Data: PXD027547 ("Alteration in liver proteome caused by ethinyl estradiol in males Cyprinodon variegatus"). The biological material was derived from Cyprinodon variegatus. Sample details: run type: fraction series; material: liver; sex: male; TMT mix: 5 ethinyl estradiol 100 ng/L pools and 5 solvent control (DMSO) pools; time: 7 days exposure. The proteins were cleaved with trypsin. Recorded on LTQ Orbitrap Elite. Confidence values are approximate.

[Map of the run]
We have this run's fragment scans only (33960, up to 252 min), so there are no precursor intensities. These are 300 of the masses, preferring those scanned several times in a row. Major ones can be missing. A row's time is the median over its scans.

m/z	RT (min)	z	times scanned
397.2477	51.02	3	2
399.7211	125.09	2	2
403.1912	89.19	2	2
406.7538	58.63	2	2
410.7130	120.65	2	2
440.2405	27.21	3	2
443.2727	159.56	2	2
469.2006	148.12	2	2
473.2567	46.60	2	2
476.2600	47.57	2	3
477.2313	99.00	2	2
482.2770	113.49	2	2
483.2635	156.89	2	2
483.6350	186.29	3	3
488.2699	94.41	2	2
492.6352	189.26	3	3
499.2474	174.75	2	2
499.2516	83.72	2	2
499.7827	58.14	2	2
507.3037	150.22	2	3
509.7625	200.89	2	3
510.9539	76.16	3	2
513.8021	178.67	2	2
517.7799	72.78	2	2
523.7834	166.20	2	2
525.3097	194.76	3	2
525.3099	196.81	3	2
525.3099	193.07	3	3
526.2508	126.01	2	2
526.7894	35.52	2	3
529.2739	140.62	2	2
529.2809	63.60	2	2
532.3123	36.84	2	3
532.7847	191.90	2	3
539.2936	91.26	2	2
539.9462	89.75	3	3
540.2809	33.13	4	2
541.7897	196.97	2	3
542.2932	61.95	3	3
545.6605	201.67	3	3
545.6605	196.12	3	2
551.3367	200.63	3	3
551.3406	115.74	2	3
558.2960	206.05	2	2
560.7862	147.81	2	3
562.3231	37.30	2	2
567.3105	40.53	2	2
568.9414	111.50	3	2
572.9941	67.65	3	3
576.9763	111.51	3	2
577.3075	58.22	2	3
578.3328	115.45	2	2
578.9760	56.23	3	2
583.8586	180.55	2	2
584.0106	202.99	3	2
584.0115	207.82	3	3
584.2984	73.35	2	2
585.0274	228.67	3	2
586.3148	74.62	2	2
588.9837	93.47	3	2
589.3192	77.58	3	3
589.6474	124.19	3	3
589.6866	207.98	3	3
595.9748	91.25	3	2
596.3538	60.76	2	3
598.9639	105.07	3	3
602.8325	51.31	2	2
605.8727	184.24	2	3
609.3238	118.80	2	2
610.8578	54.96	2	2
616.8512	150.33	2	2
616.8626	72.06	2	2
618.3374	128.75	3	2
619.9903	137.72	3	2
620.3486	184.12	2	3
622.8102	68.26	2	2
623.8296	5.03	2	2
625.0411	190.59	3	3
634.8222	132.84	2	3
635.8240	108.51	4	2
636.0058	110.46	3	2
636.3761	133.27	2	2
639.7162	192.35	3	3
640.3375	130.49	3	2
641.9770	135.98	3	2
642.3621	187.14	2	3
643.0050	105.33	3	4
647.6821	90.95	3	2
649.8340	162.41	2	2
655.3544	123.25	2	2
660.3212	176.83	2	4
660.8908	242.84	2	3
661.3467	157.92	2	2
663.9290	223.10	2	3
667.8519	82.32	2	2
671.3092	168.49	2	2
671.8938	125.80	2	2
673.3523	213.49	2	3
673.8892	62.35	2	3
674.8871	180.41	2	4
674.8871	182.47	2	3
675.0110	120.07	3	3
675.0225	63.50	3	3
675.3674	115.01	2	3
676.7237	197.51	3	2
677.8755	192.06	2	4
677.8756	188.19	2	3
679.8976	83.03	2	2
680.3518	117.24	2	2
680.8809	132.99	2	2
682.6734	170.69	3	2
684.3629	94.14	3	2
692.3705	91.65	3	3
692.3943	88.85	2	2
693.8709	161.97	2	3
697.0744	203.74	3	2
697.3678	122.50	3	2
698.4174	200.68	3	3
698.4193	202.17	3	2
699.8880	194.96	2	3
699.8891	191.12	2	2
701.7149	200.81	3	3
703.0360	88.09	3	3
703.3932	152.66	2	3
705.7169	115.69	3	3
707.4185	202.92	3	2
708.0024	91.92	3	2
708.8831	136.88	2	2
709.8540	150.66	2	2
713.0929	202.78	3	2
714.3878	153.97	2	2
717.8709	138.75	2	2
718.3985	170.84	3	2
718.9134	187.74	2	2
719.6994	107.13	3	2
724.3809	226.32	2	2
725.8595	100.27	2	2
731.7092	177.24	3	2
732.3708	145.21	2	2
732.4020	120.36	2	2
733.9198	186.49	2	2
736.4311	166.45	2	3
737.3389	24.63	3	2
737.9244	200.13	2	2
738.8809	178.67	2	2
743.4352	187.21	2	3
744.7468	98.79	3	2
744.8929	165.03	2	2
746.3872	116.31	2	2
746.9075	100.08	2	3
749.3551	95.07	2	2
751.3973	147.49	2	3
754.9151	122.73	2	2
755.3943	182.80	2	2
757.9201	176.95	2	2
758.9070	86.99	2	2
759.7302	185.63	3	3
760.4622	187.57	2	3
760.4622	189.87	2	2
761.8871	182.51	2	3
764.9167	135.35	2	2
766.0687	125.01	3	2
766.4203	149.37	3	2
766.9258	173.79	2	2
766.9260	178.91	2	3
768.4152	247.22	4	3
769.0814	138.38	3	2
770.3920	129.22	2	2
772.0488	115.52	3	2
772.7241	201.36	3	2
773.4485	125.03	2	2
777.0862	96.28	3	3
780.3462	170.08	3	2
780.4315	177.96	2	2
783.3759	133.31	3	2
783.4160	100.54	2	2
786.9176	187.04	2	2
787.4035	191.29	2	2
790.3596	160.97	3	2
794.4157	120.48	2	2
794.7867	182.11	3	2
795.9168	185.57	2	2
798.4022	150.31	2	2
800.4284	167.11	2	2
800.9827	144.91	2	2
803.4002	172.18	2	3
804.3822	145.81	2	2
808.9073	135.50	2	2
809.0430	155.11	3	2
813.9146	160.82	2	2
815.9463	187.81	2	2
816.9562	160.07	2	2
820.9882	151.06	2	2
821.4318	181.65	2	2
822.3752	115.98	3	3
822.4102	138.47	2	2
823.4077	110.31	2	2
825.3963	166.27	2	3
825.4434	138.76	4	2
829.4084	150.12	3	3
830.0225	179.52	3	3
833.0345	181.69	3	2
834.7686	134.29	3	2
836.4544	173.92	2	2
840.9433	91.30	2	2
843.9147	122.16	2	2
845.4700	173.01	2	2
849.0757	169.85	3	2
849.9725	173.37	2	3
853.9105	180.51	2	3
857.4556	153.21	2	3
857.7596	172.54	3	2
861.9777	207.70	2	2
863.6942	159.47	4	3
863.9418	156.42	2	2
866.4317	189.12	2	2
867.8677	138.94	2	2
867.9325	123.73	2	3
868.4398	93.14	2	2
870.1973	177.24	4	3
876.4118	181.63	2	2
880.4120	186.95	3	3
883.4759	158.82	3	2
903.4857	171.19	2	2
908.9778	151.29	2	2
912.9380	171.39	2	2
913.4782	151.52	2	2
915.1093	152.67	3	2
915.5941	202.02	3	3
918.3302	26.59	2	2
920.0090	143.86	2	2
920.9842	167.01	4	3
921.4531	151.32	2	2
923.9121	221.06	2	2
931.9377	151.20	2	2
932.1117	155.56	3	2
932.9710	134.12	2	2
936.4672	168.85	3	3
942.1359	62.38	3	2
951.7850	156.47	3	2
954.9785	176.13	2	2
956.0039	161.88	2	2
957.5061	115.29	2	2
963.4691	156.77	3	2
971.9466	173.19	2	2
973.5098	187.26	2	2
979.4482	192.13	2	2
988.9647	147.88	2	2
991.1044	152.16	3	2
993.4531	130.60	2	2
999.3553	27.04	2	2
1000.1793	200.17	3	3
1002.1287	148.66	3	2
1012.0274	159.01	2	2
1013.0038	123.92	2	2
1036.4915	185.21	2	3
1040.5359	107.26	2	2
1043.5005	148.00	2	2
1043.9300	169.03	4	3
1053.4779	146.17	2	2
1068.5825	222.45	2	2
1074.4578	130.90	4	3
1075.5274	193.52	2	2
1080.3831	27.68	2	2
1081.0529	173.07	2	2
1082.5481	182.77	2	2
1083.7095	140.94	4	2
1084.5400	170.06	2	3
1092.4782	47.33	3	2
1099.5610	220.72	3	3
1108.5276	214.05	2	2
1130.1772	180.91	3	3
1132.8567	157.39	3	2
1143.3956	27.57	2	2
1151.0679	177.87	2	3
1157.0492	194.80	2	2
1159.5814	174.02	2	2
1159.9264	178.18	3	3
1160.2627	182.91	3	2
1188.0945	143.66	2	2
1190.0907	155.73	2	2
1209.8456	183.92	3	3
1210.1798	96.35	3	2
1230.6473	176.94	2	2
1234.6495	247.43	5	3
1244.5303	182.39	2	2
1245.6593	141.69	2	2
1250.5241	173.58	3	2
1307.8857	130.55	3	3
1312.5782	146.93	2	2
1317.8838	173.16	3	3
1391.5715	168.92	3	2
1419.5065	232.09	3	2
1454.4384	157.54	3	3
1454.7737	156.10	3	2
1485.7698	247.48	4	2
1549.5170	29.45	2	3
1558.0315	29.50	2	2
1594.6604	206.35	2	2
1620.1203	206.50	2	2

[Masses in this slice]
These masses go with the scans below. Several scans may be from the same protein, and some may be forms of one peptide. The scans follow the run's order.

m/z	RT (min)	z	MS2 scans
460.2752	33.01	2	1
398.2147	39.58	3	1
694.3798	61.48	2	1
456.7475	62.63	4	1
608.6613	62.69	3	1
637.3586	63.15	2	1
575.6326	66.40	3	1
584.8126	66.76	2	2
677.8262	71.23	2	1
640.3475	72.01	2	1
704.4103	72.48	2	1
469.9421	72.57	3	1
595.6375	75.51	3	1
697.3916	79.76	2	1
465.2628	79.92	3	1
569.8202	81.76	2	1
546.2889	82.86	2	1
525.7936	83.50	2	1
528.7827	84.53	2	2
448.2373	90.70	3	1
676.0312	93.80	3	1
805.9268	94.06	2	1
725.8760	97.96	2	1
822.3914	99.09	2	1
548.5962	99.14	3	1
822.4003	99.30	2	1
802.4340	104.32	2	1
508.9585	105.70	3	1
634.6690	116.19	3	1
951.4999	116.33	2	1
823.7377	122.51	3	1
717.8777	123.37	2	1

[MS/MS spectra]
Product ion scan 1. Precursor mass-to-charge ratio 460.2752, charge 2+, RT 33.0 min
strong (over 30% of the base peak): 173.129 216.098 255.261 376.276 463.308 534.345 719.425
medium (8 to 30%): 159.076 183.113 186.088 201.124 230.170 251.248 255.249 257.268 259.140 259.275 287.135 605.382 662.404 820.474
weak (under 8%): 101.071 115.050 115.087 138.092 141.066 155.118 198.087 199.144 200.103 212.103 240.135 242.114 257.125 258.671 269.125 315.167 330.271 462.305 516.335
Likeliest peptide: VTGGAASK[TMT6plex] [firm]
Protein: Large ribosomal subunit protein uL29 (A0A3Q2D712)
Annotated peaks:
| m/z | ion |
|---|---|
| 115.050 | int(GG) |
| 141.066 | int(TG-H2O) |
| 159.076 | int(TG) |
| 173.129 | a2 |
| 183.113 | b2-H2O |
| 186.088 | int(GGA) |
| 198.087 | int(TGG-H2O) |
| 200.103 | int(GAA) |
| 201.124 | b2 |
| 216.098 | int(TGG) |
| 230.170 | whole tag |
| 240.135 | b3-H2O |
| 257.125 | int(GGAA) |
| 287.135 | int(TGGA) |
| 315.167 | b4 |
| 376.276 | y1 |
| 463.308 | y2 |
| 516.335 | y3-H2O |
| 534.345 | y3 |
| 605.382 | y4 |
| 662.404 | y5 |
| 719.425 | y6 |
| 820.474 | y7 |

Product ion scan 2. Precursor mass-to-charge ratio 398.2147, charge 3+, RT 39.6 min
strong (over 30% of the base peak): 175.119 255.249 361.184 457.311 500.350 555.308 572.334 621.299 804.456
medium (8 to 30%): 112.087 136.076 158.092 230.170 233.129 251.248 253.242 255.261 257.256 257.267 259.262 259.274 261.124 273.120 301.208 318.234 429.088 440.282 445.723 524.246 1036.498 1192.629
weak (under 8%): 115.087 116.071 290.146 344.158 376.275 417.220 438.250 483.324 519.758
Likeliest peptide: [TMT6plex]-ARDPYADR [firm]
Protein: RNA binding motif protein 4.3 (A0A3Q2GF27)
Annotated peaks:
| m/z | ion |
|---|---|
| 112.087 | imm(R-NH3) |
| 136.076 | imm(Y) |
| 158.092 | y1-NH3 |
| 175.119 | y1 |
| 230.170 | whole tag |
| 233.129 | int(PY-CO) |
| 261.124 | int(PY) |
| 273.120 | y2-NH3 |
| 290.146 | y2 |
| 301.208 | b1 |
| 344.158 | y3-NH3 |
| 361.184 | y3 |
| 440.282 | b2-NH3 |
| 457.311 | b2 |
| 524.246 | y4 |
| 555.308 | b3-NH3 |
| 572.334 | b3 |
| 621.299 | y5 |
| 1192.629 | p |

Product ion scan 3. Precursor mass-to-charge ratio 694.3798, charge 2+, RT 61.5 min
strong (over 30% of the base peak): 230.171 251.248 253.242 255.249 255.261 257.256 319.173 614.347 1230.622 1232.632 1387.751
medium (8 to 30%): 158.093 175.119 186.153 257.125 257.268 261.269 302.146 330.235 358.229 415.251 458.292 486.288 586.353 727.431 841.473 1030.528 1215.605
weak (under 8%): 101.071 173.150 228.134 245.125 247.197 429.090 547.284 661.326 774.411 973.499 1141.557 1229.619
Likeliest peptide: [TMT6plex]-QGAQINVEGSR [firm]
Protein: 2-amino-3-ketobutyrate coenzyme A ligase, mitochondrial (A0A3Q2C8Y7)
Annotated peaks:
| m/z | ion |
|---|---|
| 101.071 | imm(Q) |
| 158.093 | y1-NH3 |
| 175.119 | y1 |
| 230.171 | whole tag |
| 245.125 | y2-NH3 |
| 257.125 | int(GAQ) |
| 302.146 | y3-NH3 |
| 319.173 | y3 |
| 330.235 | a1 |
| 358.229 | b1 |
| 415.251 | b2 |
| 458.292 | a3 |
| 486.288 | b3 |
| 547.284 | y5 |
| 586.353 | a4 |
| 614.347 | b4 |
| 661.326 | y6 |
| 727.431 | b5 |
| 774.411 | y7 |
| 841.473 | b6 |
| 973.499 | y9 |
| 1030.528 | y10 |
| 1387.751 | p |

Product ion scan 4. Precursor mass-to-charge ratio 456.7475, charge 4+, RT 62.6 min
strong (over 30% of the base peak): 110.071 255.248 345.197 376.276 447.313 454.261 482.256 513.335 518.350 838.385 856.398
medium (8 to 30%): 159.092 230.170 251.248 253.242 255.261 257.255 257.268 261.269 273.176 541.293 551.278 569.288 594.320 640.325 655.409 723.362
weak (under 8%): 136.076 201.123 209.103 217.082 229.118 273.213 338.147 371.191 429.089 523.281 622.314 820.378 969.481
Likeliest peptide: [TMT6plex]-DHSATDLAEHAAK[TMT6plex] [firm]
Protein: Acetyl-CoA acyltransferase 2 (A0A3Q2ECR0)
Annotated peaks:
| m/z | ion |
|---|---|
| 110.071 | imm(H) |
| 201.123 | int(DL-CO) |
| 209.103 | int(HA) |
| 217.082 | int(TD) |
| 229.118 | int(DL) |
| 230.170 | whole tag |
| 338.147 | int(AEH) |
| 345.197 | b1 |
| 371.191 | b5^2 |
| 376.276 | y1 |
| 447.313 | y2 |
| 454.261 | a2 |
| 482.256 | b2 |
| 518.350 | y3 |
| 541.293 | a3 |
| 551.278 | b3-H2O |
| 569.288 | b3 |
| 622.314 | b4-H2O |
| 640.325 | b4 |
| 655.409 | y4 |
| 723.362 | b5-H2O |
| 838.385 | b6-H2O |
| 856.398 | b6 |
| 969.481 | b7 |

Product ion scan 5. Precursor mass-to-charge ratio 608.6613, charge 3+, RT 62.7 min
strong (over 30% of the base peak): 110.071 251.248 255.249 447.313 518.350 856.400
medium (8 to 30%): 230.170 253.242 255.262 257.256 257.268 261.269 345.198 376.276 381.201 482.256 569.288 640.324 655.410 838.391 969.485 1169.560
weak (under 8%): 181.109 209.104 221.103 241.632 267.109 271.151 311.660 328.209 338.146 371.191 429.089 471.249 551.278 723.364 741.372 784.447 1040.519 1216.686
The same neutral mass as scan 4, at another charge and at about the same time. Recurring here: that scan's b4, b5^2, b6, b7, y1, y2, y3 and y4.
Likeliest peptide: [TMT6plex]-DHSATDLAEHAAK[TMT6plex] [firm]
Protein: Acetyl-CoA acyltransferase 2 (A0A3Q2ECR0)
Annotated peaks:
| m/z | ion |
|---|---|
| 110.071 | imm(H) |
| 181.109 | int(HA-CO) |
| 209.104 | int(HA) |
| 230.170 | whole tag |
| 241.632 | b2^2 |
| 267.109 | int(EH) |
| 311.660 | b4-H2O^2 |
| 328.209 | y4^2 |
| 338.146 | int(AEH) |
| 345.198 | b1 |
| 371.191 | b5^2 |
| 376.276 | y1 |
| 447.313 | y2 |
| 482.256 | b2 |
| 518.350 | y3 |
| 551.278 | b3-H2O |
| 569.288 | b3 |
| 640.324 | b4 |
| 655.410 | y4 |
| 723.364 | b5-H2O |
| 741.372 | b5 |
| 784.447 | y5 |
| 838.391 | b6-H2O |
| 856.400 | b6 |
| 969.485 | b7 |
| 1040.519 | b8 |
| 1169.560 | b9 |

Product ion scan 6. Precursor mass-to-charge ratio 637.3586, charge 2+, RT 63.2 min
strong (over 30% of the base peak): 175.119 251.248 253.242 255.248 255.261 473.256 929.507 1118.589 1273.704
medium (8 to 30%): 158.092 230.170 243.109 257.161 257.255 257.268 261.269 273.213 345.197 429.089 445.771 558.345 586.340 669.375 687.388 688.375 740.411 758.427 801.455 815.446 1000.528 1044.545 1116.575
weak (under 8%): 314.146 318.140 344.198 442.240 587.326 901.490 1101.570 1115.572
Likeliest peptide: [TMT6plex]-DQITAGNAVR [firm]
Protein: PurE domain-containing protein (A0A3Q2CUQ0)
Annotated peaks:
| m/z | ion |
|---|---|
| 158.092 | y1-NH3 |
| 175.119 | y1 |
| 230.170 | whole tag |
| 243.109 | int(AGN) |
| 257.161 | y2-NH3 |
| 314.146 | int(AGNA) |
| 345.197 | b1 |
| 442.240 | y4-NH3 |
| 473.256 | b2 |
| 558.345 | a3 |
| 586.340 | b3 |
| 587.326 | y6 |
| 669.375 | b4-H2O |
| 687.388 | b4 |
| 688.375 | y7 |
| 740.411 | b5-H2O |
| 758.427 | b5 |
| 801.455 | y8 |
| 815.446 | b6 |
| 1000.528 | b8 |
| 1273.704 | p |

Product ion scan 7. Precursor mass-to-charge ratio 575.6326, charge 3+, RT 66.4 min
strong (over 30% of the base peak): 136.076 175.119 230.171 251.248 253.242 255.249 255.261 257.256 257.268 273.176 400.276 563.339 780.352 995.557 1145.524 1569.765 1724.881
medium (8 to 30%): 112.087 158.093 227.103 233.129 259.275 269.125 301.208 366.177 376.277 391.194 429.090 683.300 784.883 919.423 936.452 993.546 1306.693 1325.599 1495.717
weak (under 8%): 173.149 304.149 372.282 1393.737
Likeliest peptide: [TMT6plex]-AVYPERPYESER [firm]
Protein: RNA binding motif protein 4.3 (A0A3Q2GF27)
Annotated peaks:
| m/z | ion |
|---|---|
| 112.087 | imm(R-NH3) |
| 136.076 | imm(Y) |
| 158.093 | y1-NH3 |
| 175.119 | y1 |
| 230.171 | whole tag |
| 301.208 | b1 |
| 372.282 | a2 |
| 391.194 | y3 |
| 400.276 | b2 |
| 563.339 | b3 |
| 683.300 | y5 |
| 780.352 | y6 |
| 919.423 | y7-NH3 |
| 936.452 | y7 |
| 1145.524 | y9-NH3 |
| 1724.881 | p |

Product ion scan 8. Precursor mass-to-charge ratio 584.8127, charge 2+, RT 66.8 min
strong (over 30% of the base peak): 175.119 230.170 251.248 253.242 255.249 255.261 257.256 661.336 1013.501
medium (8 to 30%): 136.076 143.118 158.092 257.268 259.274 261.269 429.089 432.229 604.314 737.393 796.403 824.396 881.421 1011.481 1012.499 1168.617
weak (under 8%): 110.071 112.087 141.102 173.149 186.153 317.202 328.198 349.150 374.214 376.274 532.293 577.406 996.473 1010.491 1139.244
Likeliest peptide: [TMT6plex]-SDTAGYGIR [firm]
Protein: 15-hydroxyprostaglandin dehydrogenase [NAD(+)] (A0A3Q2EKM4)
Annotated peaks:
| m/z | ion |
|---|---|
| 112.087 | imm(R-NH3) |
| 136.076 | imm(Y) |
| 158.092 | y1-NH3 |
| 175.119 | y1 |
| 230.170 | whole tag |
| 317.202 | b1 |
| 328.198 | y3-NH3 |
| 349.150 | int(AGYG) |
| 432.229 | b2 |
| 604.314 | b4 |
| 661.336 | b5 |
| 737.393 | y7 |
| 796.403 | a6 |
| 824.396 | b6 |
| 881.421 | b7 |
| 1168.617 | p |

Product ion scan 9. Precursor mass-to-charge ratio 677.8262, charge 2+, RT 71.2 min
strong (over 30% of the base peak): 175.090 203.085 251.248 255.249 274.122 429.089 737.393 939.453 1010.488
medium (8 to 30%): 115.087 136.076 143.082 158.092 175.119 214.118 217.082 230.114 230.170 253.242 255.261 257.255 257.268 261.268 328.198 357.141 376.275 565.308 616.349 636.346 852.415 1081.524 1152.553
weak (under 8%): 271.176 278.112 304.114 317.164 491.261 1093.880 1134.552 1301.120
Likeliest peptide: AMAAASDTAGYGIR [firm]
Protein: 15-hydroxyprostaglandin dehydrogenase [NAD(+)] (A0A3Q2EKM4)
Annotated peaks:
| m/z | ion |
|---|---|
| 115.087 | int(AA-CO) |
| 136.076 | imm(Y) |
| 143.082 | int(AA) |
| 158.092 | y1-NH3 |
| 175.090 | a2 |
| 175.119 | y1 |
| 203.085 | b2 |
| 214.118 | int(AAA) |
| 217.082 | int(DT) |
| 230.114 | int(AAS) |
| 271.176 | y2-NH3 |
| 274.122 | b3 |
| 278.112 | int(GYG) |
| 304.114 | int(SDT) |
| 328.198 | y3-NH3 |
| 491.261 | y4-NH3 |
| 565.308 | y5 |
| 636.346 | y6 |
| 737.393 | y7 |
| 852.415 | y8 |
| 939.453 | y9 |
| 1010.488 | y10 |
| 1081.524 | y11 |
| 1134.552 | y12-H2O |
| 1152.553 | y12 |

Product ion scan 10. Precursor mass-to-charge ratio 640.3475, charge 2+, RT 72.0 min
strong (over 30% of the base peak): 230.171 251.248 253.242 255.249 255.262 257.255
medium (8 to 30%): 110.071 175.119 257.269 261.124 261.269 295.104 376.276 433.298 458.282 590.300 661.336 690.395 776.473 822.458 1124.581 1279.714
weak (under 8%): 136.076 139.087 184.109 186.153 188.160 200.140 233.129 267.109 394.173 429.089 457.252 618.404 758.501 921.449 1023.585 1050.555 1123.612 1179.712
Likeliest peptide: [TMT6plex]-SSADAPYIAR [fair]
Protein: Acetyl-CoA acyltransferase 2 (A0A3Q2ECR0), if the peptide is right
Annotated peaks:
| m/z | ion |
|---|---|
| 136.076 | imm(Y) |
| 175.119 | y1 |
| 230.171 | whole tag |
| 590.300 | b4 |
| 661.336 | b5 |
| 690.395 | y6 |
| 921.449 | b7 |

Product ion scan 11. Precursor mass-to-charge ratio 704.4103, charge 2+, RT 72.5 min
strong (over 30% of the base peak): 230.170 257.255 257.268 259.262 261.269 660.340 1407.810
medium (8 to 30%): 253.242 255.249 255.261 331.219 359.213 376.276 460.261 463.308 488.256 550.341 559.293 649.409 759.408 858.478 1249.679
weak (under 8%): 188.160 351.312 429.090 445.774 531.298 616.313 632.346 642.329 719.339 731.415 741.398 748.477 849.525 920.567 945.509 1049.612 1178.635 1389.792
Likeliest peptide: [TMT6plex]-EEATVVSSK[TMT6plex] [firm]
Protein: Zona pellucida sperm-binding protein 4 (A0A3Q2CVQ4)
Annotated peaks:
| m/z | ion |
|---|---|
| 230.170 | whole tag |
| 331.219 | a1 |
| 359.213 | b1 |
| 376.276 | y1 |
| 460.261 | a2 |
| 463.308 | y2 |
| 488.256 | b2 |
| 531.298 | a3 |
| 550.341 | y3 |
| 559.293 | b3 |
| 632.346 | a4 |
| 642.329 | b4-H2O |
| 649.409 | y4 |
| 660.340 | b4 |
| 731.415 | a5 |
| 741.398 | b5-H2O |
| 748.477 | y5 |
| 759.408 | b5 |
| 849.525 | y6 |
| 858.478 | b6 |
| 920.567 | y7 |
| 945.509 | b7 |
| 1049.612 | y8 |
| 1407.810 | p |

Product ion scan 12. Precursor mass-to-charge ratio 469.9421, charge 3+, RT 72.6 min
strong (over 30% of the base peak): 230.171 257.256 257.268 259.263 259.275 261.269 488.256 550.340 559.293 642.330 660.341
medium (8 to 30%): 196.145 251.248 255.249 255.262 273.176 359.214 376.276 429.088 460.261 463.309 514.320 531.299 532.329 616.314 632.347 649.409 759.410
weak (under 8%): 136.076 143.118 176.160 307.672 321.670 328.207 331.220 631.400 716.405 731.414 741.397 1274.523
The same neutral mass as scan 11, at another charge and at about the same time. Shared peaks include scan 11's b2, b3, b4, b5, y1, y2, y3 and y4.
Likeliest peptide: [TMT6plex]-EEATVVSSK[TMT6plex] [firm]
Protein: Zona pellucida sperm-binding protein 4 (A0A3Q2CVQ4)
Annotated peaks:
| m/z | ion |
|---|---|
| 230.171 | whole tag |
| 331.220 | a1 |
| 359.214 | b1 |
| 376.276 | y1 |
| 460.261 | a2 |
| 463.309 | y2 |
| 488.256 | b2 |
| 531.299 | a3 |
| 532.329 | y3-H2O |
| 550.340 | y3 |
| 559.293 | b3 |
| 631.400 | y4-H2O |
| 632.347 | a4 |
| 642.330 | b4-H2O |
| 649.409 | y4 |
| 660.341 | b4 |
| 731.414 | a5 |
| 741.397 | b5-H2O |
| 759.410 | b5 |

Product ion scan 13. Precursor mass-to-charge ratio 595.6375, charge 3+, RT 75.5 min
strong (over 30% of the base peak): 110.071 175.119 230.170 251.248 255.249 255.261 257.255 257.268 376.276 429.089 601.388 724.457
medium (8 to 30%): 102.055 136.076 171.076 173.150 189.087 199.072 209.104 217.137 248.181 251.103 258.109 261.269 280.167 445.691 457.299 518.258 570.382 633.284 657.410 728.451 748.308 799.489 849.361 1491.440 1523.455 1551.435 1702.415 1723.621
Likeliest peptide: [TMT6plex]-VQISAAHTDDDIDR [firm]
Protein: 2-amino-3-ketobutyrate coenzyme A ligase, mitochondrial (A0A3Q2C8Y7)
Annotated peaks:
| m/z | ion |
|---|---|
| 110.071 | imm(H) |
| 175.119 | y1 |
| 230.170 | whole tag |
| 457.299 | b2 |
| 518.258 | y4 |
| 570.382 | b3 |
| 633.284 | y5 |
| 657.410 | b4 |
| 728.451 | b5 |
| 748.308 | y6 |
| 799.489 | b6 |
| 849.361 | y7 |

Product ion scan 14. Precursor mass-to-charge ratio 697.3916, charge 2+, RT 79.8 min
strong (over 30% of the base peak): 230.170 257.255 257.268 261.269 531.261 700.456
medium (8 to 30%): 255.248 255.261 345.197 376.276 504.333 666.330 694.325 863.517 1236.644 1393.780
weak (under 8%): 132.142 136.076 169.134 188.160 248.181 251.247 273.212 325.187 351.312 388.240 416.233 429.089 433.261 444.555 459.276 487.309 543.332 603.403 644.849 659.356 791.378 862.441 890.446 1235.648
Likeliest peptide: [TMT6plex]-DADYPVQK[TMT6plex] [firm]
Protein: Zona pellucida sperm-binding protein 4 (A0A3Q2CVQ4)
Annotated peaks:
| m/z | ion |
|---|---|
| 136.076 | imm(Y) |
| 230.170 | whole tag |
| 325.187 | int(PVQ) |
| 345.197 | b1 |
| 376.276 | y1 |
| 388.240 | a2 |
| 416.233 | b2 |
| 487.309 | y2-NH3 |
| 504.333 | y2 |
| 531.261 | b3 |
| 603.403 | y3 |
| 666.330 | a4 |
| 694.325 | b4 |
| 700.456 | y4 |
| 791.378 | b5 |
| 863.517 | y5 |
| 890.446 | b6 |
| 1393.780 | p |

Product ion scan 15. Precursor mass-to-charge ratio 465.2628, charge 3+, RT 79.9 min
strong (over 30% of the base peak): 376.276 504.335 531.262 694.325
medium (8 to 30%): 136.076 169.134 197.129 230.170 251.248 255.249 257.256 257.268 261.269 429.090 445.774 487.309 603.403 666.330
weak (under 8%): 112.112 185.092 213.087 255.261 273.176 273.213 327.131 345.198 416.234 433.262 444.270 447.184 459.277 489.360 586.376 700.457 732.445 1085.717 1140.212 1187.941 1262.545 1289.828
The same neutral mass as scan 14, at another charge and at about the same time. The peaks in common include scan 14's b1, b2, b3, b4, y1, y2, y3 and y4.
Likeliest peptide: [TMT6plex]-DADYPVQK[TMT6plex] [firm]
Protein: Zona pellucida sperm-binding protein 4 (A0A3Q2CVQ4)
Annotated peaks:
| m/z | ion |
|---|---|
| 136.076 | imm(Y) |
| 169.134 | int(PV-CO) |
| 197.129 | int(PV) |
| 230.170 | whole tag |
| 345.198 | b1 |
| 376.276 | y1 |
| 416.234 | b2 |
| 487.309 | y2-NH3 |
| 504.335 | y2 |
| 531.262 | b3 |
| 586.376 | y3-NH3 |
| 603.403 | y3 |
| 666.330 | a4 |
| 694.325 | b4 |
| 700.457 | y4 |

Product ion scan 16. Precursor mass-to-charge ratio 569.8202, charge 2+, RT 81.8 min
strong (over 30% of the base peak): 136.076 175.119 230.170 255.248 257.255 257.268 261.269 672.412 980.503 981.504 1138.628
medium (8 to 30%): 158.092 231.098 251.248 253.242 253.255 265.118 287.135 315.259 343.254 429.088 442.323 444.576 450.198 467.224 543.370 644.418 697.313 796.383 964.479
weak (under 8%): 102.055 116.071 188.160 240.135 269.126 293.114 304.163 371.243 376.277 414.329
Likeliest peptide: [TMT6plex]-LVTEYER [firm]
Protein: Isoaspartyl peptidase/L-asparaginase (A0A3Q2EGL4)
Annotated peaks:
| m/z | ion |
|---|---|
| 102.055 | imm(E) |
| 136.076 | imm(Y) |
| 158.092 | y1-NH3 |
| 175.119 | y1 |
| 230.170 | whole tag |
| 287.135 | y2-NH3 |
| 304.163 | y2 |
| 315.259 | a1 |
| 343.254 | b1 |
| 414.329 | a2 |
| 442.323 | b2 |
| 450.198 | y3-NH3 |
| 467.224 | y3 |
| 543.370 | b3 |
| 644.418 | a4 |
| 672.412 | b4 |
| 697.313 | y5 |
| 796.383 | y6 |
| 1138.628 | p |

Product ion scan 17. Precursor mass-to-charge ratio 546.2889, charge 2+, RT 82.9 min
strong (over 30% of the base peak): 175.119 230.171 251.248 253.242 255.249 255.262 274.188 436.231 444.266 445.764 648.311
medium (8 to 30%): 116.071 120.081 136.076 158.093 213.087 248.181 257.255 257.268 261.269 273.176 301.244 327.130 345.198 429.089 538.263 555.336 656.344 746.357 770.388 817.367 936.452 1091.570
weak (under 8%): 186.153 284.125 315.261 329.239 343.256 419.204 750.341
Likeliest peptide: [TMT6plex]-VDPDNFR [good]
Protein: Hemoglobin subunit epsilon 1 (A0A3Q2D152) (or a close relative)
Annotated peaks:
| m/z | ion |
|---|---|
| 120.081 | imm(F) |
| 158.093 | y1-NH3 |
| 175.119 | y1 |
| 230.171 | whole tag |
| 301.244 | a1 |
| 327.130 | int(PDN) |
| 329.239 | b1 |
| 419.204 | y3-NH3 |
| 436.231 | y3 |
| 444.266 | b2 |
| 648.311 | y5 |
| 656.344 | b4 |
| 770.388 | b5 |
| 1091.570 | p |

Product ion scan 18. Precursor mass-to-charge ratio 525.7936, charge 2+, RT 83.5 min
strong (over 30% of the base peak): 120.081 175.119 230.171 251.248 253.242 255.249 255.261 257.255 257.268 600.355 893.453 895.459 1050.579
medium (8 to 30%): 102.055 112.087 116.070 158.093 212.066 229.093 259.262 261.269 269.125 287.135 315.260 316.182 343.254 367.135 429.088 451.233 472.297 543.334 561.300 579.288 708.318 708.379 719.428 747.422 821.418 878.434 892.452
Likeliest peptide: [TMT6plex]-IEAGFER [firm]
Protein: Guanine nucleotide-binding protein subunit gamma (A0A3Q2E4Q3)
Annotated peaks:
| m/z | ion |
|---|---|
| 102.055 | imm(E) |
| 112.087 | imm(R-NH3) |
| 120.081 | imm(F) |
| 158.093 | y1-NH3 |
| 175.119 | y1 |
| 230.171 | whole tag |
| 287.135 | y2-NH3 |
| 315.260 | a1 |
| 343.254 | b1 |
| 451.233 | y3 |
| 472.297 | b2 |
| 543.334 | b3 |
| 579.288 | y5 |
| 600.355 | b4 |
| 719.428 | a5 |
| 747.422 | b5 |
| 1050.579 | p |

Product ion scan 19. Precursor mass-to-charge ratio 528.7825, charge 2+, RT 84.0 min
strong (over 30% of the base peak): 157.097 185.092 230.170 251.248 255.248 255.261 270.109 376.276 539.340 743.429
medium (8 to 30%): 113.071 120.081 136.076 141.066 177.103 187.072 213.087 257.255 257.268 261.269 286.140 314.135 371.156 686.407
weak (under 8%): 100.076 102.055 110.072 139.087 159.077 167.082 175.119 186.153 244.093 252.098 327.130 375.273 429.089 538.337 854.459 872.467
Likeliest peptide: SPEGRNQIR [good]
Protein: NACHT domain-containing protein (A0A3Q2D791)
Annotated peaks:
| m/z | ion |
|---|---|
| 102.055 | imm(E) |
| 157.097 | a2 |
| 167.082 | b2-H2O |
| 175.119 | y1 |
| 185.092 | b2 |
| 286.140 | a3 |
| 314.135 | b3 |
| 371.156 | b4 |
| 686.407 | y5 |
| 743.429 | y6 |
| 854.459 | y7-H2O |
| 872.467 | y7 |

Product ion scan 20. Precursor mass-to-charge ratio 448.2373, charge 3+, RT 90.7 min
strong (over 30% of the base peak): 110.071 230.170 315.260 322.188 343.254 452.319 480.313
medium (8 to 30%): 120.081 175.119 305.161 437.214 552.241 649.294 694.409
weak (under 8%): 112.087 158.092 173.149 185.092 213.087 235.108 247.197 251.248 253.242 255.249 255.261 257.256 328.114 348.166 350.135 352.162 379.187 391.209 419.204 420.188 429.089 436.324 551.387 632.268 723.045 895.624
Likeliest peptide: [TMT6plex]-LHVDPDN[Deamidated]FR [firm]
Protein: Hemoglobin subunit epsilon 1 (A0A3Q2D152) (or a close relative)
Annotated peaks:
| m/z | ion |
|---|---|
| 110.071 | imm(H) |
| 112.087 | imm(R-NH3) |
| 120.081 | imm(F) |
| 158.092 | y1-NH3 |
| 175.119 | y1 |
| 185.092 | int(DP-CO) |
| 213.087 | int(DP) |
| 230.170 | whole tag |
| 305.161 | y2-NH3 |
| 315.260 | a1 |
| 322.188 | y2 |
| 328.114 | int(DPD) |
| 343.254 | b1 |
| 352.162 | int(HVD) |
| 419.204 | y3-H2O |
| 420.188 | y3-NH3 |
| 437.214 | y3 |
| 452.319 | a2 |
| 480.313 | b2 |
| 551.387 | a3 |
| 552.241 | y4 |
| 632.268 | y5-NH3 |
| 649.294 | y5 |
| 694.409 | b4 |

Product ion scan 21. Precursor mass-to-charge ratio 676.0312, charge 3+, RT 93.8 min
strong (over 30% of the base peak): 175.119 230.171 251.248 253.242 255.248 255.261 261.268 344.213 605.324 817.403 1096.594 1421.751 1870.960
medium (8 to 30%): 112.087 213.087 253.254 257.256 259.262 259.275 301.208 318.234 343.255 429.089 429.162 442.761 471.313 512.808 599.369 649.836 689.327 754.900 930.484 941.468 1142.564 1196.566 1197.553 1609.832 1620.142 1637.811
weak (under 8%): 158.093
Likeliest peptide: [TMT6plex]-LQQERPDLPDSELTR [firm]
Protein: Upstream binding transcription factor (A0A3Q2E9Q4)
Annotated peaks:
| m/z | ion |
|---|---|
| 112.087 | imm(R-NH3) |
| 158.093 | y1-NH3 |
| 175.119 | y1 |
| 230.171 | whole tag |
| 343.255 | b1 |
| 429.162 | int(PDSE) |
| 442.761 | b5^2 |
| 471.313 | b2 |
| 599.369 | b3 |
| 605.324 | y5 |
| 649.836 | y11^2 |
| 754.900 | b11^2 |
| 817.403 | y7 |
| 930.484 | y8 |
| 1096.594 | b7 |
| 1142.564 | y10 |
| 1421.751 | b10 |
| 1609.832 | a12 |
| 1637.811 | b12 |

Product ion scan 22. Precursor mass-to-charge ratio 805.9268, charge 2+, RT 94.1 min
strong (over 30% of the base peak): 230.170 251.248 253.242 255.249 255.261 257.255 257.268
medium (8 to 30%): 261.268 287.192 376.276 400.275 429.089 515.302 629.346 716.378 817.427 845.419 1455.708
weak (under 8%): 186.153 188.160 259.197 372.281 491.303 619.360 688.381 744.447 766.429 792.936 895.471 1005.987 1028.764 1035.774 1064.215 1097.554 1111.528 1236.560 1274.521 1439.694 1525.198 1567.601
Likeliest peptide: [TMT6plex]-GLDNSEFQDK[TMT6plex] [firm]
Protein: RNA binding motif protein 4.3 (A0A3Q2GF27)
Annotated peaks:
| m/z | ion |
|---|---|
| 230.170 | whole tag |
| 259.197 | a1 |
| 287.192 | b1 |
| 372.281 | a2 |
| 376.276 | y1 |
| 400.275 | b2 |
| 491.303 | y2 |
| 515.302 | b3 |
| 619.360 | y3 |
| 629.346 | b4 |
| 688.381 | a5 |
| 716.378 | b5 |
| 766.429 | y4 |
| 817.427 | a6 |
| 845.419 | b6 |
| 895.471 | y5 |

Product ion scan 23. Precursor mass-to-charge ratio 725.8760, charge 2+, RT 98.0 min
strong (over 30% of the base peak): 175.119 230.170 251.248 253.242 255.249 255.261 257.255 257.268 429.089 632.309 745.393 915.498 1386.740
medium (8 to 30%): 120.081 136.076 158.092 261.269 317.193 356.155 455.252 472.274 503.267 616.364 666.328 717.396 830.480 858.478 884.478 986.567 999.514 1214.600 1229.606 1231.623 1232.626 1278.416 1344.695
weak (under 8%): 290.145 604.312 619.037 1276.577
Likeliest peptide: [TMT6plex]-GTDELLGVM[Oxidation]DR [firm]
Protein: 2-amino-3-ketobutyrate coenzyme A ligase, mitochondrial (A0A3Q2C8Y7)
Annotated peaks:
| m/z | ion |
|---|---|
| 158.092 | y1-NH3 |
| 175.119 | y1 |
| 230.170 | whole tag |
| 290.145 | y2 |
| 503.267 | b3 |
| 604.312 | a4 |
| 632.309 | b4 |
| 717.396 | a5 |
| 745.393 | b5 |
| 830.480 | a6 |
| 858.478 | b6 |
| 884.478 | y8-CH4SO |
| 915.498 | b7 |
| 999.514 | y9-CH4SO |

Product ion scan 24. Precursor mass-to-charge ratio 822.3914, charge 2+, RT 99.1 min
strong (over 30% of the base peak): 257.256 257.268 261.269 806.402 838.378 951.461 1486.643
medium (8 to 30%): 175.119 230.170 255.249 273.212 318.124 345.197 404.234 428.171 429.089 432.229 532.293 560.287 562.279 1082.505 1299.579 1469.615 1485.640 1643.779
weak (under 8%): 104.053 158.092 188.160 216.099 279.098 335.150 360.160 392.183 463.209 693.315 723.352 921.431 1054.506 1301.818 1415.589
Likeliest peptide: [TMT6plex]-DSQYDLMVQC[Carbamidomethyl]R [firm]
Protein: Zona pellucida sperm-binding protein 4 (A0A3Q2CVQ4)
Annotated peaks:
| m/z | ion |
|---|---|
| 104.053 | imm(M) |
| 158.092 | y1-NH3 |
| 175.119 | y1 |
| 216.099 | int(SQ) |
| 230.170 | whole tag |
| 279.098 | int(YD) |
| 318.124 | y2-NH3 |
| 335.150 | y2 |
| 345.197 | b1 |
| 360.160 | int(DLM) |
| 392.183 | int(YDL) |
| 404.234 | a2 |
| 432.229 | b2 |
| 463.209 | y3 |
| 532.293 | a3 |
| 560.287 | b3 |
| 562.279 | y4 |
| 693.315 | y5 |
| 723.352 | b4 |
| 806.402 | y6 |
| 838.378 | b5 |
| 921.431 | y7 |
| 951.461 | b6 |
| 1054.506 | a7 |
| 1082.505 | b7 |
| 1299.579 | y10 |
| 1643.779 | p |

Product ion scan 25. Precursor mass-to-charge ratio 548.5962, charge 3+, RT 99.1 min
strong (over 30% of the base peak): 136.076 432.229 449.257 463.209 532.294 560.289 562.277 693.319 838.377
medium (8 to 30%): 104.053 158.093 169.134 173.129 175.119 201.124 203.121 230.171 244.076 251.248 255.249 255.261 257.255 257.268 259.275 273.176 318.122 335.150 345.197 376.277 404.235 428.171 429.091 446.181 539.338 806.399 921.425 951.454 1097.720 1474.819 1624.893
Same neutral mass as scan 24, at another charge and at about the same time. Recurring here: that scan's b6, y1, y2, y3, y4, y5, y6 and y7.
Likeliest peptide: [TMT6plex]-DSQYDLMVQC[Carbamidomethyl]R [firm]
Protein: Zona pellucida sperm-binding protein 4 (A0A3Q2CVQ4)
Annotated peaks:
| m/z | ion |
|---|---|
| 104.053 | imm(M) |
| 136.076 | imm(Y) |
| 158.093 | y1-NH3 |
| 175.119 | y1 |
| 230.171 | whole tag |
| 318.122 | y2-NH3 |
| 335.150 | y2 |
| 345.197 | b1 |
| 404.235 | a2 |
| 432.229 | b2 |
| 446.181 | y3-NH3 |
| 463.209 | y3 |
| 532.294 | a3 |
| 560.289 | b3 |
| 562.277 | y4 |
| 693.319 | y5 |
| 806.399 | y6 |
| 838.377 | b5 |
| 921.425 | y7 |
| 951.454 | b6 |

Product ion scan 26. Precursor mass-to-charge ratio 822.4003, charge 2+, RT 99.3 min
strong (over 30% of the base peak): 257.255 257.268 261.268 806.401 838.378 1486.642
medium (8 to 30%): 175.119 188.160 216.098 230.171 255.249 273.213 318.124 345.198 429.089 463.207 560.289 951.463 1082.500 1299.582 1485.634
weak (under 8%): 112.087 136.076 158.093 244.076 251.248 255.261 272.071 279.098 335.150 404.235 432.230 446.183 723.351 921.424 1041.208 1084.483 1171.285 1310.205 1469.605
Same precursor as scan 24 and at about the same time. Shared peaks include that scan's b6, b7, y1, y2, y3, y6, y7 and y10.
Likeliest peptide: [TMT6plex]-DSQYDLMVQC[Carbamidomethyl]R [good]
Protein: Zona pellucida sperm-binding protein 4 (A0A3Q2CVQ4)
Annotated peaks:
| m/z | ion |
|---|---|
| 112.087 | imm(R-NH3) |
| 136.076 | imm(Y) |
| 158.093 | y1-NH3 |
| 175.119 | y1 |
| 216.098 | int(SQ) |
| 230.171 | whole tag |
| 279.098 | int(YD) |
| 318.124 | y2-NH3 |
| 335.150 | y2 |
| 345.198 | b1 |
| 404.235 | a2 |
| 432.230 | b2 |
| 446.183 | y3-NH3 |
| 463.207 | y3 |
| 560.289 | b3 |
| 723.351 | b4 |
| 806.401 | y6 |
| 838.378 | b5 |
| 921.424 | y7 |
| 951.463 | b6 |
| 1082.500 | b7 |
| 1084.483 | y8 |
| 1299.582 | y10 |

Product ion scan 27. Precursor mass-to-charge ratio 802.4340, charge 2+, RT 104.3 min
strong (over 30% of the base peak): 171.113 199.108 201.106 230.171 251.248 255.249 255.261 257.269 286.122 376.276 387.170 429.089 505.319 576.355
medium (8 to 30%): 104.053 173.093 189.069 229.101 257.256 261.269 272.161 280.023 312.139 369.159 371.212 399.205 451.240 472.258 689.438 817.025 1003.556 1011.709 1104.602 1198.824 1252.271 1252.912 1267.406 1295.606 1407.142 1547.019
Likeliest peptide: TPMGITAENLAEK[TMT6plex] [firm]
Protein: Acetyl-CoA acyltransferase 2 (A0A3Q2ECR0)
Annotated peaks:
| m/z | ion |
|---|---|
| 104.053 | imm(M) |
| 171.113 | a2 |
| 199.108 | b2 |
| 230.171 | whole tag |
| 272.161 | int(GIT) |
| 286.122 | int(PMG) |
| 312.139 | b3-H2O |
| 369.159 | b4-H2O |
| 376.276 | y1 |
| 387.170 | b4 |
| 399.205 | int(PMGI) |
| 505.319 | y2 |
| 576.355 | y3 |
| 689.438 | y4 |
| 1003.556 | y7 |
| 1104.602 | y8 |

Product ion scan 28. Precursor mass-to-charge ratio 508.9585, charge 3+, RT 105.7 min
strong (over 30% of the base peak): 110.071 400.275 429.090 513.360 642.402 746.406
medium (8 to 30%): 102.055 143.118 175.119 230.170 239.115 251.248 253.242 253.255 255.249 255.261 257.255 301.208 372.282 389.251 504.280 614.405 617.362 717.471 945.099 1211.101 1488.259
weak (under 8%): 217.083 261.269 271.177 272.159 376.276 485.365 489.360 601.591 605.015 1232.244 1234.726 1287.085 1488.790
Likeliest peptide: [TMT6plex]-AVLEHELDTIR [firm]
Protein: 2-amino-3-ketobutyrate coenzyme A ligase, mitochondrial (A0A3Q2C8Y7)
Annotated peaks:
| m/z | ion |
|---|---|
| 102.055 | imm(E) |
| 110.071 | imm(H) |
| 175.119 | y1 |
| 217.083 | int(DT) |
| 230.170 | whole tag |
| 271.177 | y2-NH3 |
| 301.208 | b1 |
| 372.282 | a2 |
| 389.251 | y3 |
| 400.275 | b2 |
| 485.365 | a3 |
| 504.280 | y4 |
| 513.360 | b3 |
| 614.405 | a4 |
| 617.362 | y5 |
| 642.402 | b4 |
| 746.406 | y6 |

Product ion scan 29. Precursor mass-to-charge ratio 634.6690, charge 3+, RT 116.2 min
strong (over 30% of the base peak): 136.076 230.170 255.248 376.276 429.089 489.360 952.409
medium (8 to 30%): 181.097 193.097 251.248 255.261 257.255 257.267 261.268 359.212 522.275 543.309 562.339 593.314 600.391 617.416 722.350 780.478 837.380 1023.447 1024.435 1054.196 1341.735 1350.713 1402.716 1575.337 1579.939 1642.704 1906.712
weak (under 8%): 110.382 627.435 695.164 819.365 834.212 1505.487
Likeliest peptide: [TMT6plex]-EYAEDDAVYQLK[TMT6plex] [firm]
Protein: Ubiquitin thioesterase (A0A3Q2CN41)
Annotated peaks:
| m/z | ion |
|---|---|
| 136.076 | imm(Y) |
| 230.170 | whole tag |
| 359.212 | b1 |
| 376.276 | y1 |
| 489.360 | y2 |
| 522.275 | b2 |
| 593.314 | b3 |
| 600.391 | y3-NH3 |
| 617.416 | y3 |
| 722.350 | b4 |
| 780.478 | y4 |
| 819.365 | b5-H2O |
| 837.380 | b5 |
| 952.409 | b6 |
| 1023.447 | b7 |

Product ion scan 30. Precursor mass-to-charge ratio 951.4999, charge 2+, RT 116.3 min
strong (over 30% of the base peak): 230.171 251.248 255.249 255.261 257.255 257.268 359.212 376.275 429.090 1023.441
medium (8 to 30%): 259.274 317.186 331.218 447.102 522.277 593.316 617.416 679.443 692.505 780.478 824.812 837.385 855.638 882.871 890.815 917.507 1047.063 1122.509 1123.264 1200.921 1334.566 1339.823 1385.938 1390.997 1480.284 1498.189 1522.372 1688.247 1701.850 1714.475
Same neutral mass as scan 29, in a different charge state and at about the same time. Recurring here: scan 29's b1, b2, b3, b5, b7, y1, y3 and y4.
Likeliest peptide: [TMT6plex]-EYAEDDAVYQLK[TMT6plex] [firm]
Protein: Ubiquitin thioesterase (A0A3Q2CN41)
Annotated peaks:
| m/z | ion |
|---|---|
| 230.171 | whole tag |
| 331.218 | a1 |
| 359.212 | b1 |
| 376.275 | y1 |
| 522.277 | b2 |
| 593.316 | b3 |
| 617.416 | y3 |
| 780.478 | y4 |
| 837.385 | b5 |
| 1023.441 | b7 |
| 1122.509 | b8 |

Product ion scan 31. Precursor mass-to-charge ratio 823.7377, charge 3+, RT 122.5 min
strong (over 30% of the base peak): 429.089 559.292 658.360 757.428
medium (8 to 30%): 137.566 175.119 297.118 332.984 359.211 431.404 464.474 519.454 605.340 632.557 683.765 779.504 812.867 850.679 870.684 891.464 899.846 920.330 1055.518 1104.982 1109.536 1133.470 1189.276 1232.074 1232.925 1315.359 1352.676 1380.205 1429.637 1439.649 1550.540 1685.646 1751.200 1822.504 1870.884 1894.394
Likeliest peptide: [TMT6plex]-EAEVVLC[Carbamidomethyl]GGSESMSQAPYAVR [good]
Protein: Acetyl-CoA acyltransferase 2 (A0A3Q2ECR0)
Annotated peaks:
| m/z | ion |
|---|---|
| 175.119 | y1 |
| 359.211 | b1 |
| 559.292 | b3 |
| 605.340 | y5 |
| 658.360 | b4 |
| 757.428 | b5 |
| 891.464 | y8 |
| 1109.536 | y10 |
| 1439.649 | y14 |

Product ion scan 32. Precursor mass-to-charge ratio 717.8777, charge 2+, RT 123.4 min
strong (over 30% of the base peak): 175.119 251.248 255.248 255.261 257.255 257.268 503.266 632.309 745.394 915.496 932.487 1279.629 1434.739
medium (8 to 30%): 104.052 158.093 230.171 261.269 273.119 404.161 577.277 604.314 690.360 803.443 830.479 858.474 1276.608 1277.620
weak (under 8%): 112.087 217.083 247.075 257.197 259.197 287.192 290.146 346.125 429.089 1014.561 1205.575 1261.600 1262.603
Relative to scan 23, the neutral mass is about 16.00 Da lighter. Recurring here: scan 23's b3, b4, b5, b6, b7, y1 and y2.
Likeliest peptide: [TMT6plex]-GTDELLGVMDR [firm]
Protein: 2-amino-3-ketobutyrate coenzyme A ligase, mitochondrial (A0A3Q2C8Y7)
Annotated peaks:
| m/z | ion |
|---|---|
| 104.052 | imm(M) |
| 112.087 | imm(R-NH3) |
| 158.093 | y1-NH3 |
| 175.119 | y1 |
| 217.083 | int(TD) |
| 230.171 | whole tag |
| 247.075 | int(MD) |
| 259.197 | a1 |
| 273.119 | y2-NH3 |
| 287.192 | b1 |
| 290.146 | y2 |
| 346.125 | int(TDE) |
| 404.161 | y3-NH3 |
| 503.266 | b3 |
| 577.277 | y5 |
| 604.314 | a4 |
| 632.309 | b4 |
| 690.360 | y6 |
| 745.394 | b5 |
| 803.443 | y7 |
| 830.479 | a6 |
| 858.474 | b6 |
| 915.496 | b7 |
| 932.487 | y8 |
| 1014.561 | b8 |
| 1434.739 | p |

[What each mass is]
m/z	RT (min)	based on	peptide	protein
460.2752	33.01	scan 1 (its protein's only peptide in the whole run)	VTGGAASK[TMT6plex]	Large ribosomal subunit protein uL29 (A0A3Q2D712) (rests on one peptide)
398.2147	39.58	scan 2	[TMT6plex]-ARDPYADR	RNA binding motif protein 4.3 (A0A3Q2GF27)
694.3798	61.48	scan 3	[TMT6plex]-QGAQINVEGSR	2-amino-3-ketobutyrate coenzyme A ligase, mitochondrial (A0A3Q2C8Y7)
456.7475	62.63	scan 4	[TMT6plex]-DHSATDLAEHAAK[TMT6plex]	Acetyl-CoA acyltransferase 2 (A0A3Q2ECR0)
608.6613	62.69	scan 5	[TMT6plex]-DHSATDLAEHAAK[TMT6plex]	Acetyl-CoA acyltransferase 2 (A0A3Q2ECR0)
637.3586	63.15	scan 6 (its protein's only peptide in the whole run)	[TMT6plex]-DQITAGNAVR	PurE domain-containing protein (A0A3Q2CUQ0) (rests on one peptide)
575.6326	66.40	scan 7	[TMT6plex]-AVYPERPYESER	RNA binding motif protein 4.3 (A0A3Q2GF27)
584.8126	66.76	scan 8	[TMT6plex]-SDTAGYGIR	15-hydroxyprostaglandin dehydrogenase [NAD(+)] (A0A3Q2EKM4)
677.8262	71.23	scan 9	AMAAASDTAGYGIR	15-hydroxyprostaglandin dehydrogenase [NAD(+)] (A0A3Q2EKM4)
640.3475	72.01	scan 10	[TMT6plex]-SSADAPYIAR (uncertain)	Acetyl-CoA acyltransferase 2 (A0A3Q2ECR0), if the peptide is right
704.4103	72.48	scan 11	[TMT6plex]-EEATVVSSK[TMT6plex]	Zona pellucida sperm-binding protein 4 (A0A3Q2CVQ4)
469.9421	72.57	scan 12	[TMT6plex]-EEATVVSSK[TMT6plex]	Zona pellucida sperm-binding protein 4 (A0A3Q2CVQ4)
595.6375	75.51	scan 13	[TMT6plex]-VQISAAHTDDDIDR	2-amino-3-ketobutyrate coenzyme A ligase, mitochondrial (A0A3Q2C8Y7)
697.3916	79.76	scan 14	[TMT6plex]-DADYPVQK[TMT6plex]	Zona pellucida sperm-binding protein 4 (A0A3Q2CVQ4)
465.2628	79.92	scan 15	[TMT6plex]-DADYPVQK[TMT6plex]	Zona pellucida sperm-binding protein 4 (A0A3Q2CVQ4)
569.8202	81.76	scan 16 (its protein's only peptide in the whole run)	[TMT6plex]-LVTEYER	Isoaspartyl peptidase/L-asparaginase (A0A3Q2EGL4) (rests on one peptide)
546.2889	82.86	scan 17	[TMT6plex]-VDPDNFR	Hemoglobin subunit epsilon 1 (A0A3Q2D152) (or a close relative)
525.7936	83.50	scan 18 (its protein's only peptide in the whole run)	[TMT6plex]-IEAGFER	Guanine nucleotide-binding protein subunit gamma (A0A3Q2E4Q3) (rests on one peptide)
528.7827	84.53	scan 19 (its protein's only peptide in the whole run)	SPEGRNQIR	NACHT domain-containing protein (A0A3Q2D791) (rests on one peptide)
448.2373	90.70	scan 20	[TMT6plex]-LHVDPDN[Deamidated]FR	Hemoglobin subunit epsilon 1 (A0A3Q2D152) (or a close relative)
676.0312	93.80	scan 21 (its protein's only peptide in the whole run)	[TMT6plex]-LQQERPDLPDSELTR	Upstream binding transcription factor (A0A3Q2E9Q4) (rests on one peptide)
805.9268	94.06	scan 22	[TMT6plex]-GLDNSEFQDK[TMT6plex]	RNA binding motif protein 4.3 (A0A3Q2GF27)
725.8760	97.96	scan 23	[TMT6plex]-GTDELLGVM[Oxidation]DR	2-amino-3-ketobutyrate coenzyme A ligase, mitochondrial (A0A3Q2C8Y7)
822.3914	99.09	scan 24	[TMT6plex]-DSQYDLMVQC[Carbamidomethyl]R	Zona pellucida sperm-binding protein 4 (A0A3Q2CVQ4)
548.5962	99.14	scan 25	[TMT6plex]-DSQYDLMVQC[Carbamidomethyl]R	Zona pellucida sperm-binding protein 4 (A0A3Q2CVQ4)
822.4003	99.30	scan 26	[TMT6plex]-DSQYDLMVQC[Carbamidomethyl]R	Zona pellucida sperm-binding protein 4 (A0A3Q2CVQ4)
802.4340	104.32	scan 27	TPMGITAENLAEK[TMT6plex]	Acetyl-CoA acyltransferase 2 (A0A3Q2ECR0)
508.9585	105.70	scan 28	[TMT6plex]-AVLEHELDTIR	2-amino-3-ketobutyrate coenzyme A ligase, mitochondrial (A0A3Q2C8Y7)
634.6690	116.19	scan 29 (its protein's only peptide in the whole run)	[TMT6plex]-EYAEDDAVYQLK[TMT6plex]	Ubiquitin thioesterase (A0A3Q2CN41) (rests on one peptide)
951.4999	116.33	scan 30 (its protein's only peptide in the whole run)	[TMT6plex]-EYAEDDAVYQLK[TMT6plex]	Ubiquitin thioesterase (A0A3Q2CN41) (rests on one peptide)
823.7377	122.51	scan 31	[TMT6plex]-EAEVVLC[Carbamidomethyl]GGSESMSQAPYAVR	Acetyl-CoA acyltransferase 2 (A0A3Q2ECR0)
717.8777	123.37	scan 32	[TMT6plex]-GTDELLGVMDR	2-amino-3-ketobutyrate coenzyme A ligase, mitochondrial (A0A3Q2C8Y7)

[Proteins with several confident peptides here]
- Scans 2, 7 and 22: 3 peptides of RNA binding motif protein 4.3 (A0A3Q2GF27). These scans cover residues 129-138, 207-218 and 322-329 of its 340 residues.
- Scans 3, 13, 23, 28 and 32: 4 peptides of 2-amino-3-ketobutyrate coenzyme A ligase, mitochondrial (A0A3Q2C8Y7). These scans cover residues 37-47, 62-72, 253-263 and 398-411 of its 427 residues.
- Scans 4, 5, 27 and 31: 3 peptides of Acetyl-CoA acyltransferase 2 (A0A3Q2ECR0). These scans cover residues 26-38, 110-130 and 159-171 of its 397 residues. Scan 10 may belong here too.
- Scans 8 and 9: 2 peptides of 15-hydroxyprostaglandin dehydrogenase [NAD(+)] (A0A3Q2EKM4). These scans cover residues 164-177 of its 258 residues.
- Scans 11, 12, 14, 15, 24, 25 and 26: 3 peptides of Zona pellucida sperm-binding protein 4 (A0A3Q2CVQ4). These scans cover residues 268-278, 335-342 and 489-497 of its 505 residues.
- Scans 17 and 20: 2 peptides of Hemoglobin subunit epsilon 1 (A0A3Q2D152). These scans cover residues 97-105 of its 148 residues.